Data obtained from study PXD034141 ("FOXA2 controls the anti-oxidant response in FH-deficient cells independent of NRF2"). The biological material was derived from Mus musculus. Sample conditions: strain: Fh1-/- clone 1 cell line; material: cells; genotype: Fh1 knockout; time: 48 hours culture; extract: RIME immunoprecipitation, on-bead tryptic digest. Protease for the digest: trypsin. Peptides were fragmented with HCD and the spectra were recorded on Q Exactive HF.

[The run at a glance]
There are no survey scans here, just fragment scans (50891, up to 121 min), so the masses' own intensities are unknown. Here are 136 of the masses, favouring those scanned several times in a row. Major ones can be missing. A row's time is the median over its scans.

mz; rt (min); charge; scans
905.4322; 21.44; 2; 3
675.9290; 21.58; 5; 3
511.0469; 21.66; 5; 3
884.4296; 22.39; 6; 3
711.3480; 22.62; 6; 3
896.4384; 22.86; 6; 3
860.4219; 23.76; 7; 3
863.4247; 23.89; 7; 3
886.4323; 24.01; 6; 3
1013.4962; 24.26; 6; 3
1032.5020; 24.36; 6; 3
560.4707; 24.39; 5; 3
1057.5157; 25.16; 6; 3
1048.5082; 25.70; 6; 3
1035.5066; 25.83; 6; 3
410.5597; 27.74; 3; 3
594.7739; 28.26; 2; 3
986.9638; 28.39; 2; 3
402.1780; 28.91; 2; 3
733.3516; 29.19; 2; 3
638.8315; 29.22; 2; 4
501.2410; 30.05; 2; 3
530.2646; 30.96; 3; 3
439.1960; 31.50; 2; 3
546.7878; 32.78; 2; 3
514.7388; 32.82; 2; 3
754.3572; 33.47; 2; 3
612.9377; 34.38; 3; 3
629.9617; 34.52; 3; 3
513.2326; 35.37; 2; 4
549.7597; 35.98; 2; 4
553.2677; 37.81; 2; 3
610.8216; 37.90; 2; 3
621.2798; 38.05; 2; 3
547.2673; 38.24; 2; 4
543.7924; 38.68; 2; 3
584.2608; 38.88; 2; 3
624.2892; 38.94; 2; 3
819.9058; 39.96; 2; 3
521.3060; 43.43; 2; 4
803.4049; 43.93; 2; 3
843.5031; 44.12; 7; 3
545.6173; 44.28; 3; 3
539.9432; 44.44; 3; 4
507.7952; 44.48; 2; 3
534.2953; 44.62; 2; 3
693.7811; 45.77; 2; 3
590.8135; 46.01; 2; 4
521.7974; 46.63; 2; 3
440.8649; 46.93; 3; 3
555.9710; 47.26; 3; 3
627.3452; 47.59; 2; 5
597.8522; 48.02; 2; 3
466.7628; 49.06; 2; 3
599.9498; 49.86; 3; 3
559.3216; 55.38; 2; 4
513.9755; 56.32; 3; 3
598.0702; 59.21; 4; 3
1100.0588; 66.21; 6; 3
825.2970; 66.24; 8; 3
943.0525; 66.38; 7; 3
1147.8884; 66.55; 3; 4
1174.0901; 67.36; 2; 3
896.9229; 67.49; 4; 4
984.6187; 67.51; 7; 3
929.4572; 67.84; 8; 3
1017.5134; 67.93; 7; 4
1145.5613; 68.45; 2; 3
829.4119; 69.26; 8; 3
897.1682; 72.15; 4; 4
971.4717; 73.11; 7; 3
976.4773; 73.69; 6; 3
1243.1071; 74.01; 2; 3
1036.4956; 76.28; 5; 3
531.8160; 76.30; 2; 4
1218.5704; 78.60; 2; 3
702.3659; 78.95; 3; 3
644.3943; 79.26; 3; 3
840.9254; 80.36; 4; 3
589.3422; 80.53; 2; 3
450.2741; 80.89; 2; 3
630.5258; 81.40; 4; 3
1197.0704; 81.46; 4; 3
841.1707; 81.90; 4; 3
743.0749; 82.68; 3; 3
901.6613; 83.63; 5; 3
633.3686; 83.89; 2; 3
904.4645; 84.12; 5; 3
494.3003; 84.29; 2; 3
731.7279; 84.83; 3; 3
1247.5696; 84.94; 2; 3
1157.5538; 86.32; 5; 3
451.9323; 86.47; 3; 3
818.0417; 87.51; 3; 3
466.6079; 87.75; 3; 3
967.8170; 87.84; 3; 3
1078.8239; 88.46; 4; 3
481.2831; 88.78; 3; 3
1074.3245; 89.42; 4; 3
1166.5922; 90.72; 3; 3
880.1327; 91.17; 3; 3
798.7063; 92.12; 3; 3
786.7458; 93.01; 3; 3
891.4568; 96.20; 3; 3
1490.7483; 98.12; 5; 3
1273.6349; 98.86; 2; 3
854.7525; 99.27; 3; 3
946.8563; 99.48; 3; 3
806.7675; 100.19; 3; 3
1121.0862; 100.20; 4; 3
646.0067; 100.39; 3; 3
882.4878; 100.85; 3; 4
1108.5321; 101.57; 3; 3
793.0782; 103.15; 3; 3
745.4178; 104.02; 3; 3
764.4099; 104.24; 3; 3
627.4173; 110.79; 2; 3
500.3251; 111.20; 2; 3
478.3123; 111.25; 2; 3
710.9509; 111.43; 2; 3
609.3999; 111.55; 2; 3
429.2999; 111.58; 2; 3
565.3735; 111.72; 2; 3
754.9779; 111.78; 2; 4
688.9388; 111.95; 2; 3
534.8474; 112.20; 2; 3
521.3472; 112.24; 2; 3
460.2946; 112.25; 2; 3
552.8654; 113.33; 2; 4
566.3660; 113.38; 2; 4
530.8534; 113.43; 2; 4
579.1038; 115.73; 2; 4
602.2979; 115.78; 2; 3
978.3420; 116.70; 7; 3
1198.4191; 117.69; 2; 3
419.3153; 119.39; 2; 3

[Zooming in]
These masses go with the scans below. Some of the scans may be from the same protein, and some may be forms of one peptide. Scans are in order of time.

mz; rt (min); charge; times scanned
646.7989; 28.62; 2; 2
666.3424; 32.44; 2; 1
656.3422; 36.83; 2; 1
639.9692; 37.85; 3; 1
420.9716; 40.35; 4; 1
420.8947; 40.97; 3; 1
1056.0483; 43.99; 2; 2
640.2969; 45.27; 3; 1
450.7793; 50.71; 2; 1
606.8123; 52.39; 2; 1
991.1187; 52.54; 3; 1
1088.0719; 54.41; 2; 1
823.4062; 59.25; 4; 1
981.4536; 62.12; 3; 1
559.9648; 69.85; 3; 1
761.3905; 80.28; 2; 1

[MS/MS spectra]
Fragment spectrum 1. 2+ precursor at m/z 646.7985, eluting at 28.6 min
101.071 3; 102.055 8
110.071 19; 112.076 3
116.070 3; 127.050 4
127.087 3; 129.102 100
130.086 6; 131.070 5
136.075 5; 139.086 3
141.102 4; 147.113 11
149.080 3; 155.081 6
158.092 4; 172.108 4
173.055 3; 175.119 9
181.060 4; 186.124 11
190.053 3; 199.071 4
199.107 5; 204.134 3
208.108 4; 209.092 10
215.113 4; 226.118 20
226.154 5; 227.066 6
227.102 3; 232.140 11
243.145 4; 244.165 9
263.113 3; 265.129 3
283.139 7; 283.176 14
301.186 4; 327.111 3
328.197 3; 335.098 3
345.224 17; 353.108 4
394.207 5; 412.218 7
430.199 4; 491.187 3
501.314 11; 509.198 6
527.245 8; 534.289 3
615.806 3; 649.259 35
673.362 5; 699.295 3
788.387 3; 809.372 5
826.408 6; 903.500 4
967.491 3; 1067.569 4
Assigned peaks: 110.07 imm H; 129.10 y1-H2O+; 130.09 y1-NH3+; 147.11 y1+; 190.05 b1+; 263.11 b2-CH4SO+; 327.11 b2+
Best candidate: (ac)-M(ox)HSASSM(ox)LGAVK
How sure: fairly confident, 85%

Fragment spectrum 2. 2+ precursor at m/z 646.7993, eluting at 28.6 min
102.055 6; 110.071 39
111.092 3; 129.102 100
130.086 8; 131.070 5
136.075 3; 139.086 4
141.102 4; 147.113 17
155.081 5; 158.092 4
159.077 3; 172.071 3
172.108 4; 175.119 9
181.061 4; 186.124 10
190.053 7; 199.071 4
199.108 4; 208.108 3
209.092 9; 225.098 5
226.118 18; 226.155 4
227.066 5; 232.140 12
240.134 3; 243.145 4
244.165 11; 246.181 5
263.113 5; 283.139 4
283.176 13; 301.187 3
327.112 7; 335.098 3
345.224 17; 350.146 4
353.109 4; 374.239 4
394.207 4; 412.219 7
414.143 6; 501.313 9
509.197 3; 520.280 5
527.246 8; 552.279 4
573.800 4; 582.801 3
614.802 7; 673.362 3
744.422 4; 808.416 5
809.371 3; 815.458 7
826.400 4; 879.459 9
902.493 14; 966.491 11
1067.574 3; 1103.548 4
The same precursor as scan 1 and at about the same time. Recurring here: that scan's b1+, b2+ and y1+.
Assigned peaks: 110.07 imm H; 129.10 y1-H2O+; 130.09 y1-NH3+; 147.11 y1+; 190.05 b1+; 246.18 y2+; 263.11 b2-CH4SO+; 327.11 b2+; 350.15 b3-CH4SO+; 374.24 y4+; 414.14 b3+; 520.28 y11-CH4SO++; 552.28 y11++; 614.80 precursor-CH4SO++; 744.42 y8-CH4SO+; 808.42 y8+; 815.46 y9-CH4SO+; 879.46 y9+; 902.49 y10-CH4SO+; 966.49 y10+; 1103.55 y11+
Best candidate: (ac)-M(ox)HSASSM(ox)LGAVK
How sure: confident, 99%

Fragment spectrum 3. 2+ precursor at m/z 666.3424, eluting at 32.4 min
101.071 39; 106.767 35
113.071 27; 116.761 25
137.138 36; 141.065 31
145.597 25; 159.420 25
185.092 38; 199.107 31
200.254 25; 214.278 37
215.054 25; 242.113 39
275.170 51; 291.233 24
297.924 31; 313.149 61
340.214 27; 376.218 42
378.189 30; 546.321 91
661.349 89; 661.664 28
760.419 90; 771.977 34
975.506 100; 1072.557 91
Assigned peaks: 101.07 imm Q; 141.07 b2-H2O+; 185.09 int(PS); 199.11 int(TP); 242.11 b3-H2O+; 275.17 y3+; 313.15 int(PSQ); 376.22 y4+; 546.32 y6+; 661.35 y7+; 760.42 y8+; 975.51 y10+; 1072.56 y11+
Best candidate: ASTPSQVN(deam)GITGAK
How sure: confident, 99%

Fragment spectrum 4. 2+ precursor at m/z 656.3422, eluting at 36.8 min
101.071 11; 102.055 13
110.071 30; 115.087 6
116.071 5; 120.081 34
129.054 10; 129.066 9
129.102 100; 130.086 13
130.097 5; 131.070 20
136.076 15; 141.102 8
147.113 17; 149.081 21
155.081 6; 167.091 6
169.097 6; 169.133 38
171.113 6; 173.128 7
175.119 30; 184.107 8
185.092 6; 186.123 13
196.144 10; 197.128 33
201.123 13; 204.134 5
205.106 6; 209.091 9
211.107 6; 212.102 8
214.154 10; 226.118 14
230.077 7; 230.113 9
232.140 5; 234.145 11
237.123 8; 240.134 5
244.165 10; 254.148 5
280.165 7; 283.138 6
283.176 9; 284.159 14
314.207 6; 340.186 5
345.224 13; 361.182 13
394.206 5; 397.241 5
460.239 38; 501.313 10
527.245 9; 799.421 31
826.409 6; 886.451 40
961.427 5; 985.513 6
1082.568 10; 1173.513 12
Assigned peaks: 101.07 a2+; 102.06 imm E; 129.07 b2+; 129.10 y1-H2O+; 130.09 y1-NH3+; 147.11 y1+; 212.10 b3-H2O+; 230.11 b3+; 234.15 y2+; 284.16 int(PVS); 340.19 int(PIE); 397.24 int(VSPI); 460.24 y4+; 799.42 y7+; 886.45 y8+; 985.51 y9+; 1082.57 y10+
Best candidate: GATPVSPIEPESK
How sure: confident, 99%

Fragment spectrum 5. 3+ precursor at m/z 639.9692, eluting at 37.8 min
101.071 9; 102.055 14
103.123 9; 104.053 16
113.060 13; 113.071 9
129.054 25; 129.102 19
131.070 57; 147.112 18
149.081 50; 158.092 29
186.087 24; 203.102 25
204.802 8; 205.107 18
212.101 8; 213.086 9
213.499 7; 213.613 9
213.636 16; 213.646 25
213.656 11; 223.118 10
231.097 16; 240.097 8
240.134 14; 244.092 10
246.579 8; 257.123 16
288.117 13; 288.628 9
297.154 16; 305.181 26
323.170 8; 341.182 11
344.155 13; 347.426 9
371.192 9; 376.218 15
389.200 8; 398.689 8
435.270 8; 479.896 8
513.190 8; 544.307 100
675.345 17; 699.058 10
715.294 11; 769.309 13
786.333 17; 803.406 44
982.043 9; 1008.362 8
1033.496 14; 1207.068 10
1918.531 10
Assigned peaks: 101.07 imm Q; 102.06 imm E; 104.05 imm M; 129.10 y1-H2O+; 147.11 y1+; 158.09 a2+; 186.09 b2+; 203.10 int(TE-CO); 213.09 int(TE-H2O); 231.10 int(TE); 240.10 b3-NH3+; 240.13 int(PAA); 244.09 int(QD); 257.12 b3+; 288.12 int(TEG); 305.18 y3+; 341.18 int(PAAT); 344.16 b4+; 376.22 y4+; 544.31 y6+; 675.35 y7+; 715.29 b7+; 769.31 b8-NH3+; 786.33 b8+; 803.41 y9+; 1033.50 y11+
Best candidate: NAASQQDAVTEGAMPAATGK
How sure: confident, 99%

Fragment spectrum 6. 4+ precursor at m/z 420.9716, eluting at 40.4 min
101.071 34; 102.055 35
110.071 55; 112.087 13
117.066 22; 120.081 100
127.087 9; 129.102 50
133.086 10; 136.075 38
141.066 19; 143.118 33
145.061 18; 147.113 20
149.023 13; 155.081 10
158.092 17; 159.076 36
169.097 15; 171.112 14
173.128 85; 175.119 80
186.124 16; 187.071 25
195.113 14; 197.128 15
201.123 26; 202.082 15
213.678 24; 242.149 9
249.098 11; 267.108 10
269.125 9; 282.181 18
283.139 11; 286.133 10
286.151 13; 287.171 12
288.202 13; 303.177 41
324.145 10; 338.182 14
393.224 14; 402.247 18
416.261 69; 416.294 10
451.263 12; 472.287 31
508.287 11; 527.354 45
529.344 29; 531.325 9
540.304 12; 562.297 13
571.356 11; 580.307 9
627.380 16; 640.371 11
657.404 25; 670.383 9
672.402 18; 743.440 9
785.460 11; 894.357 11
Assigned peaks: 101.07 imm Q; 102.06 imm E; 110.07 imm H; 112.09 imm R-NH3; 117.07 a2+; 145.06 b2+; 158.09 y1-NH3+; 175.12 y1+; 286.15 y2-NH3+; 303.18 y2+; 416.26 y3+; 529.34 y4+; 640.37 y5-NH3+; 657.40 y5+; 785.46 y6+
Best candidate: SGEEHDKLQQLLQR
How sure: confident, 99%

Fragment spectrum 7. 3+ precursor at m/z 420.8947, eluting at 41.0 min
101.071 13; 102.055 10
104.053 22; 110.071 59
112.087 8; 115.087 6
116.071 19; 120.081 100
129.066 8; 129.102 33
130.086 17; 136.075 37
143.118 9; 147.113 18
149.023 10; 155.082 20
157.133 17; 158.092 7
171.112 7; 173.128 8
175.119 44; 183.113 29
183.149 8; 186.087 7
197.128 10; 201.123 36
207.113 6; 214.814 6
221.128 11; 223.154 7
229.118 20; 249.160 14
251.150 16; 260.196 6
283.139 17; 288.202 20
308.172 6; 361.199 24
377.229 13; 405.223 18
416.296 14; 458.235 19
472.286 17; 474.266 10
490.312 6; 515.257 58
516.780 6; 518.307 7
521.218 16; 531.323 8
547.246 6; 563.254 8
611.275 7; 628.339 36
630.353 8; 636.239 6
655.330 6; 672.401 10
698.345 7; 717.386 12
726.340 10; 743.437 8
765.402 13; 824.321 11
Assigned peaks: 102.06 imm E; 110.07 imm H; 112.09 imm R-NH3; 158.09 y1-NH3+; 175.12 y1+; 201.12 a2+; 229.12 b2+; 308.17 int(GLH); 405.22 int(PGLH); 458.24 y4+; 515.26 y5+; 516.78 y10++; 518.31 int(PGLHL); 628.34 y6+; 765.40 y7+
Best candidate: LDPGLHLGPGER
How sure: confident, 99%

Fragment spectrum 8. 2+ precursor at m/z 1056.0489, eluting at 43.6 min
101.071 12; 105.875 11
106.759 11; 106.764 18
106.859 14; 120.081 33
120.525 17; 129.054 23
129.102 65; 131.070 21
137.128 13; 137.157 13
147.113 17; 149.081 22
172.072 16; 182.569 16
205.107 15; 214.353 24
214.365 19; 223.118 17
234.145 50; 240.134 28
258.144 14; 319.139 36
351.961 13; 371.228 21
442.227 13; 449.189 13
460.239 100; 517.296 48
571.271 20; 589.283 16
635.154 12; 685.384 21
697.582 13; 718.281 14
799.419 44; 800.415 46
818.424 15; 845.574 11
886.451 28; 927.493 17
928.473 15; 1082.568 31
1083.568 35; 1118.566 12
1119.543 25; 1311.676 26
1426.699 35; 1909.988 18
Relative to scan 4, the neutral mass is about 799.41 Da heavier. The peaks in common include scan 4's y1+, y2+, y4+, y7+, y8+ and y10+. Moved by the same mass: scan 4's b2+ to 928.47 (b9+ here).
Assigned peaks: 101.07 imm Q; 129.10 y1-H2O+; 147.11 y1+; 234.15 y2+; 240.13 b2-H2O+; 258.14 b2+; 371.23 b3+; 442.23 y4-H2O+; 460.24 y4+; 571.27 y5-H2O+; 589.28 y5+; 685.38 b6+; 799.42 y7+; 800.42 b7+; 886.45 y8+; 928.47 b9+; 1082.57 y10+; 1083.57 y10+ M+1; 1311.68 y13+; 1426.70 y14+
Best candidate: EKLSQVN(deam)GATPVSPIEPESK
How sure: confident, 99%

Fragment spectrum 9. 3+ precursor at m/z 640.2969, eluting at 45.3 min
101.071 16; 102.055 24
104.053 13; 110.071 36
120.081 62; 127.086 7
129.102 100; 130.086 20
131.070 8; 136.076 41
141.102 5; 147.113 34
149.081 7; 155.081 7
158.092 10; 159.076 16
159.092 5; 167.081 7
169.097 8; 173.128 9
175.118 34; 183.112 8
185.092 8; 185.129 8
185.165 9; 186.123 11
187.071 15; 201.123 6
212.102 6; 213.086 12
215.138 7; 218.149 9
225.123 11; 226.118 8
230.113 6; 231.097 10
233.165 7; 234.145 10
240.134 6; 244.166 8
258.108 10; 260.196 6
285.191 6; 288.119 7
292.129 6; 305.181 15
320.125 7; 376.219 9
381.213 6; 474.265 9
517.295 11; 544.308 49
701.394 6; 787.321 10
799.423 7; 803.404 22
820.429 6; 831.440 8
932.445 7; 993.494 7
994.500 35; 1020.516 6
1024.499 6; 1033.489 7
Relative to scan 5, this peptide measures about 0.98 Da heavier. The peaks in common include scan 5's y1+, y3+, y4+, y6+, y9+ and y11+. Shifted by that mass: scan 5's b2+ to 187.07, b3+ to 258.11, b8+ to 787.32.
Assigned peaks: 101.07 imm Q; 102.06 imm E; 104.05 imm M; 129.10 y1-H2O+; 130.09 y1-NH3+; 147.11 y1+; 159.08 a2+; 186.12 y2-H2O+; 187.07 b2+; 230.11 a3+; 240.13 int(PAA); 258.11 b3+; 288.12 int(TEG); 305.18 y3+; 376.22 y4+; 544.31 y6+; 787.32 b8+; 803.40 y9+; 932.45 y10+; 1033.49 y11+
Best candidate: N(deam)AASQQDAVTEGAMPAATGK
How sure: confident, 98%

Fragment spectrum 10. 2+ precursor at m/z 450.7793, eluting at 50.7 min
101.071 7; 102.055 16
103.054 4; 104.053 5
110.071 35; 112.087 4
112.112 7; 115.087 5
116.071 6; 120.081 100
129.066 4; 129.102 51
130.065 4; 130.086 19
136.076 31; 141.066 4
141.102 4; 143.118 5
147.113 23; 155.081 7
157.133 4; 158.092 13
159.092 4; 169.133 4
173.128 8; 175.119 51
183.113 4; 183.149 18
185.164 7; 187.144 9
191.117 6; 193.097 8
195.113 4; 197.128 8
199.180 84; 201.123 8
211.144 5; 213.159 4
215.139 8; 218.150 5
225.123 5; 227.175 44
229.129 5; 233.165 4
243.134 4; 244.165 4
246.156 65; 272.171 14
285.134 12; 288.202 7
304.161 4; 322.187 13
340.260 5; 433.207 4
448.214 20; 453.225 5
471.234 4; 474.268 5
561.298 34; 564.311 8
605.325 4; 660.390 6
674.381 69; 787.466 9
Assigned peaks: 112.09 imm R-NH3; 158.09 y1-NH3+; 175.12 y1+; 199.18 a2+; 227.18 b2+; 229.13 y2-NH3+; 246.16 y2+; 340.26 b3+; 561.30 y5+; 674.38 y6+; 787.47 y7+
Best candidate: LLLDSIAR
How sure: fairly confident, 95%

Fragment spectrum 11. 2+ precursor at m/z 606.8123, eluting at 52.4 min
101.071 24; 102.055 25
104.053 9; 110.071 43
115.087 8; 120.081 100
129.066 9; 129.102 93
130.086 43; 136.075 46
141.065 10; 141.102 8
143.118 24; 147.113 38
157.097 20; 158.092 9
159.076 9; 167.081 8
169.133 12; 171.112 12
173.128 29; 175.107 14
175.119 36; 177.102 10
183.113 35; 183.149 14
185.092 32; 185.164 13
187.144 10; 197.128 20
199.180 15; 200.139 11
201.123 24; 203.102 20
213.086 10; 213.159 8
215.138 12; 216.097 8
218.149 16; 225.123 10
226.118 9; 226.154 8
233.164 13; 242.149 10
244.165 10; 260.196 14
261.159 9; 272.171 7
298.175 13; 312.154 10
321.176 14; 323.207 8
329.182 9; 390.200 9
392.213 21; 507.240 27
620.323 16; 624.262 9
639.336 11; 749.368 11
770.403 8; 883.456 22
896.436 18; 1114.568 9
Assigned peaks: 102.06 imm E; 120.08 imm F; 129.10 y1-H2O+; 130.09 y1-NH3+; 136.08 imm Y; 147.11 y1+; 173.13 a2+; 183.11 b2-H2O+; 201.12 b2+; 260.20 y2+; 312.15 b3-H2O+; 624.26 int(PFTYD); 639.34 y5+; 883.46 y7+
Best candidate: VTEPFTYDLK
How sure: confident, 99%

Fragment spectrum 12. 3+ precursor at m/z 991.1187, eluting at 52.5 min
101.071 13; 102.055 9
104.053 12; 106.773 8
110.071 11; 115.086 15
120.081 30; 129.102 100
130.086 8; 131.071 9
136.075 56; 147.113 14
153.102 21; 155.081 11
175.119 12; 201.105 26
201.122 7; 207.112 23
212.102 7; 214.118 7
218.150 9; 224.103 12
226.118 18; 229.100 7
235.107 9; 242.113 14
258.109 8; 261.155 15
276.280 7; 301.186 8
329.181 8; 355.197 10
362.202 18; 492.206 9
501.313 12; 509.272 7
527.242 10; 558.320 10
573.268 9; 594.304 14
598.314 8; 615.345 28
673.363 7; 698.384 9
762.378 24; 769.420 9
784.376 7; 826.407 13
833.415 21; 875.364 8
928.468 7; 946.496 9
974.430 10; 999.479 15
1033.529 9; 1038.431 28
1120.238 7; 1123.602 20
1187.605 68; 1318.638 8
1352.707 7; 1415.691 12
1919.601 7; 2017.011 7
Assigned peaks: 101.07 imm Q; 102.06 imm E; 104.05 imm M; 110.07 imm H; 129.10 y1-H2O+; 130.09 y1-NH3+; 136.08 imm Y; 147.11 y1+; 155.08 int(PG); 201.11 int(PM-CO); 201.12 int(SL); 207.11 a2+; 212.10 int(PGG); 224.10 int(GSP-H2O); 229.10 int(PM); 235.11 b2+; 242.11 int(GSP); 258.11 int(EQ); 261.16 y2+; 329.18 int(GSLA); 355.20 int(PGSL); 362.20 y3+; 492.21 b4+; 558.32 y5+; 573.27 b5-H2O+; 594.30 y12++; 598.31 y6-NH3+; 615.35 y6+; 698.38 y7-CH4SO+; 762.38 y7+; 769.42 y8-CH4SO+; 833.42 y8+; 875.36 b7+; 946.50 y9+; 974.43 b8-CH4SO+; 1033.53 y10+; 1038.43 b8+; 1123.60 y12-CH4SO+; 1187.61 y12+; 1318.64 y13+; 1415.69 y14+
Best candidate: AYEQVM(ox)HYPGGYGSPMPGSLAM(ox)GPVTNK
How sure: confident, 99%

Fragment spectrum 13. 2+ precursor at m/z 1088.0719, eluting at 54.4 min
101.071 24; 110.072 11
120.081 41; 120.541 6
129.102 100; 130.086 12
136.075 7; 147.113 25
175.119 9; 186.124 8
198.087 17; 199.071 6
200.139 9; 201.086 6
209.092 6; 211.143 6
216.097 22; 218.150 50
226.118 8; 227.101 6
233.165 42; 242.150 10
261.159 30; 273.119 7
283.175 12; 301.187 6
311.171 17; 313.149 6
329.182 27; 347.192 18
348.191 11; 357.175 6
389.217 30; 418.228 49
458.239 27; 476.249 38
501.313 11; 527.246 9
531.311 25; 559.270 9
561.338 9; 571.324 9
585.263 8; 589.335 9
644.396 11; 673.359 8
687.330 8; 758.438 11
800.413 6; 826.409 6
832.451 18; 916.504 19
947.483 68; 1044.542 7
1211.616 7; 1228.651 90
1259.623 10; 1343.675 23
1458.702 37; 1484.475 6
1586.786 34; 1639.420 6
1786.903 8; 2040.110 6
Assigned peaks: none made
Best candidate: unassigned

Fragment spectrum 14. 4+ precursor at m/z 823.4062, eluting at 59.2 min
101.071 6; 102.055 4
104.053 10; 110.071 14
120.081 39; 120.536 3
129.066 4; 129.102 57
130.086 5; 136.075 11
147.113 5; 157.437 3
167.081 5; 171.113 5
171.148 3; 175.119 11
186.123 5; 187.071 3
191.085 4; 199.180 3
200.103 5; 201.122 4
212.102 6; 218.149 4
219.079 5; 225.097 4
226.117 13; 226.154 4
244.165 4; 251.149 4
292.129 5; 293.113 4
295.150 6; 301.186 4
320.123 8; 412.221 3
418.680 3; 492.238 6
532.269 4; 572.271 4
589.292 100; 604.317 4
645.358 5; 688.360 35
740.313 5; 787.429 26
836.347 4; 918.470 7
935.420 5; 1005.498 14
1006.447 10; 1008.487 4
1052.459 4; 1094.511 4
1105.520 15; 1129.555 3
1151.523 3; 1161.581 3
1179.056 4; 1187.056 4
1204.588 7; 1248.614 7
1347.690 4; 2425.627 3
Assigned peaks: 101.07 imm Q; 102.06 imm E; 104.05 imm M; 110.07 imm H; 171.11 b2+; 175.12 y1+; 187.07 int(AD); 191.09 int(SM-CO); 219.08 int(SM); 225.10 int(SH); 226.12 int(PQ); 295.15 y5++; 492.24 y4+; 572.27 y5-NH3+; 589.29 y5+; 604.32 b6+; 688.36 y6+; 787.43 y7+; 918.47 y8+; 1005.50 y9+; 1006.45 b10+; 1008.49 y29+++; 1105.52 b11+; 1161.58 y11+; 1187.06 b24++; 1204.59 b12+; 1248.61 y12+; 1347.69 y13+
Best candidate: VAPQHASADEVVVSEAESHVSGVSMVVPSTER
How sure: confident, 99%

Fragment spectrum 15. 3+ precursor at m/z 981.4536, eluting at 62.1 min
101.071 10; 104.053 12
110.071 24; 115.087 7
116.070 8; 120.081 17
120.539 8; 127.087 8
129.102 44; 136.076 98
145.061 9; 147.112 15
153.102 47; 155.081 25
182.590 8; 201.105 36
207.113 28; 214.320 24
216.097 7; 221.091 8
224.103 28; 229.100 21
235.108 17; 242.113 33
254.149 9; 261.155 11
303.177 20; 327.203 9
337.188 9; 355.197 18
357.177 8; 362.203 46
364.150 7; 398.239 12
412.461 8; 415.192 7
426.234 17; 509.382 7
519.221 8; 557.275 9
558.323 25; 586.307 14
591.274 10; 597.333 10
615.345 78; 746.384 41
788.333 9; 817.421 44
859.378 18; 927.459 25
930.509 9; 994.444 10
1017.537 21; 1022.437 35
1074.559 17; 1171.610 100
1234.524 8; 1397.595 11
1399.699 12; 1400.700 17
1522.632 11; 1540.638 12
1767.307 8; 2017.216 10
Assigned peaks: 101.07 imm Q; 104.05 imm M; 110.07 imm H; 127.09 int(PG-CO); 129.10 y1-H2O+; 136.08 imm Y; 145.06 int(GS); 147.11 y1+; 155.08 int(PG); 201.11 int(PM-CO); 207.11 a2+; 216.10 int(TN); 221.09 int(GY); 224.10 int(GSP-H2O); 229.10 int(PM); 235.11 b2+; 242.11 int(GSP); 254.15 int(GPV); 261.16 y2+; 355.20 int(PGSL); 357.18 int(EQV); 362.20 y3+; 364.15 b3+; 426.23 int(PGSLA); 519.22 int(PGGYGS); 557.28 int(PGSLAM); 558.32 y5+; 586.31 y12++; 591.27 b5+; 597.33 y6-H2O+; 615.35 y6+; 746.38 y7+; 817.42 y8+; 859.38 b7+; 930.51 y9+; 994.44 a8+; 1017.54 y10+; 1022.44 b8+; 1074.56 y11+; 1171.61 y12+; 1399.70 y14+; 1400.70 y14+ M+1; 1522.63 b14-H2O+; 1540.64 b14+
Best candidate: AYEQVMHYPGGYGSPMPGSLAMGPVTNK as its M+3 isotope
How sure: confident, 99%

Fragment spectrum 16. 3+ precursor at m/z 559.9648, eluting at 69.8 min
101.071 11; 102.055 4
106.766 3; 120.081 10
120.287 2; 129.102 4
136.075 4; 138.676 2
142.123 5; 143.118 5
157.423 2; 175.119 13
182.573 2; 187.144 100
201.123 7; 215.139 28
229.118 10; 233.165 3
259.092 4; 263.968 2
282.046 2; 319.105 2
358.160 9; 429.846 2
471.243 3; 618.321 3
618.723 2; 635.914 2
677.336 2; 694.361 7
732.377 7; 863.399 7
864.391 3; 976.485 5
Assigned peaks: 102.06 imm E; 120.08 imm F; 175.12 y1+; 187.14 a2+; 201.12 int(VE-CO); 215.14 b2+; 229.12 int(VE); 259.09 int(EE); 358.16 int(VEE); 471.24 int(IVEE); 618.32 y10++; 677.34 y5-NH3+; 694.36 y5+; 732.38 y12++; 863.40 y7-NH3+; 976.49 y8-NH3+
Best candidate: TIVEELLADSEFRR
How sure: fairly confident, 85%

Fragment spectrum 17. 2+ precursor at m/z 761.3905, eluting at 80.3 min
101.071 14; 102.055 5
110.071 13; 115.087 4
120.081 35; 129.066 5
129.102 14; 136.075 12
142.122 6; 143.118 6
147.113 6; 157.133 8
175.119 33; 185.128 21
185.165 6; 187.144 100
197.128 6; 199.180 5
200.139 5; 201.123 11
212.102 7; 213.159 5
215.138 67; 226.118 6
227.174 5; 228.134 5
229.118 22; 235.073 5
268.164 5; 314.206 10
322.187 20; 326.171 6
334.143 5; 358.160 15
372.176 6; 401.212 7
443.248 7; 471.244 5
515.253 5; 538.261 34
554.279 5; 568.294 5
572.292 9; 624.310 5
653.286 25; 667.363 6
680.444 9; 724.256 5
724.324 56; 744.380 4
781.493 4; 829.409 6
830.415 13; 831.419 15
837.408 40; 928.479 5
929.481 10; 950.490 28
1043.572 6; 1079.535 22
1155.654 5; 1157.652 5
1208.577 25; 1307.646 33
Compared with scan 16, this peptide measures about 156.11 Da lighter. The peaks in common include scan 16's b2+ and y1+. Shifted by that mass: that scan's y5+ to 538.26 (y4+ here).
Assigned peaks: 102.06 imm E; 120.08 imm F; 157.13 int(LA-CO); 175.12 y1+; 185.13 int(LA); 185.17 int(IV-CO); 187.14 a2+; 197.13 b2-H2O+; 199.18 int(LL-CO); 201.12 int(VE-CO); 213.16 int(IV); 215.14 b2+; 227.17 int(LL); 229.12 int(VE); 314.21 b3+; 322.19 y2+; 358.16 int(VEE); 372.18 int(EEL); 443.25 b4+; 471.24 int(IVEE); 538.26 y4+; 554.28 b5-H2O+; 572.29 b5+; 653.29 y5+; 667.36 b6-H2O+; 724.32 y6+; 837.41 y7+; 950.49 y8+; 1079.54 y9+; 1208.58 y10+; 1307.65 y11+
Best candidate: TIVEELLADSEFR
How sure: confident, 99%

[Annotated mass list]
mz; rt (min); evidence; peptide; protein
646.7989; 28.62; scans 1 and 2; (ac)-M(ox)HSASSM(ox)LGAVK; Foxa2
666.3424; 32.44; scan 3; ASTPSQVN(deam)GITGAK; Mybbp1a
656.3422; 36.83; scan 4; GATPVSPIEPESK; Mybbp1a
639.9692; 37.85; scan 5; NAASQQDAVTEGAMPAATGK; Mybbp1a
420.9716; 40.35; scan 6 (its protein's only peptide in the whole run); SGEEHDKLQQLLQR; Rrp36 (rests on one peptide)
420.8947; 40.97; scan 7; LDPGLHLGPGER; Kifc1
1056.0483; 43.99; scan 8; EKLSQVN(deam)GATPVSPIEPESK; Mybbp1a
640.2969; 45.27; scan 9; N(deam)AASQQDAVTEGAMPAATGK; Mybbp1a
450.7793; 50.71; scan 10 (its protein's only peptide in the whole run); LLLDSIAR; Capzb (rests on one peptide)
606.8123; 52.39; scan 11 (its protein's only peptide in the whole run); VTEPFTYDLK; Ifi204 (rests on one peptide)
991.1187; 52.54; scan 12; AYEQVM(ox)HYPGGYGSPMPGSLAM(ox)GPVTNK; Foxa2
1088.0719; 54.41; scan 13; not assigned; -
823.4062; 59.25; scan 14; VAPQHASADEVVVSEAESHVSGVSMVVPSTER; Dnttip2
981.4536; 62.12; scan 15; AYEQVMHYPGGYGSPMPGSLAMGPVTNK as its M+3 isotope; Foxa2
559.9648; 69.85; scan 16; TIVEELLADSEFRR; Dnttip2
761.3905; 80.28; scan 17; TIVEELLADSEFR; Dnttip2

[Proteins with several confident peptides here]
- Scans 1, 2, 12 and 15: 2 peptides of Forkhead box A2 (Foxa2, G5E8P5). These scans cover residues 1-12 and 411-438 of its 465 residues.
- Scans 3, 4, 5, 8 and 9: 4 peptides of Myb-binding protein 1A (Mybbp1a, Q7TPV4). These scans cover residues 1195-1214, 1230-1243 and 1268-1287 of its 1344 residues.
- Scans 14, 16 and 17: 3 peptides of Deoxynucleotidyltransferase terminal-interacting protein 2 (Dnttip2, Q8R2M2). These scans cover residues 120-151 and 715-728 of its 758 residues.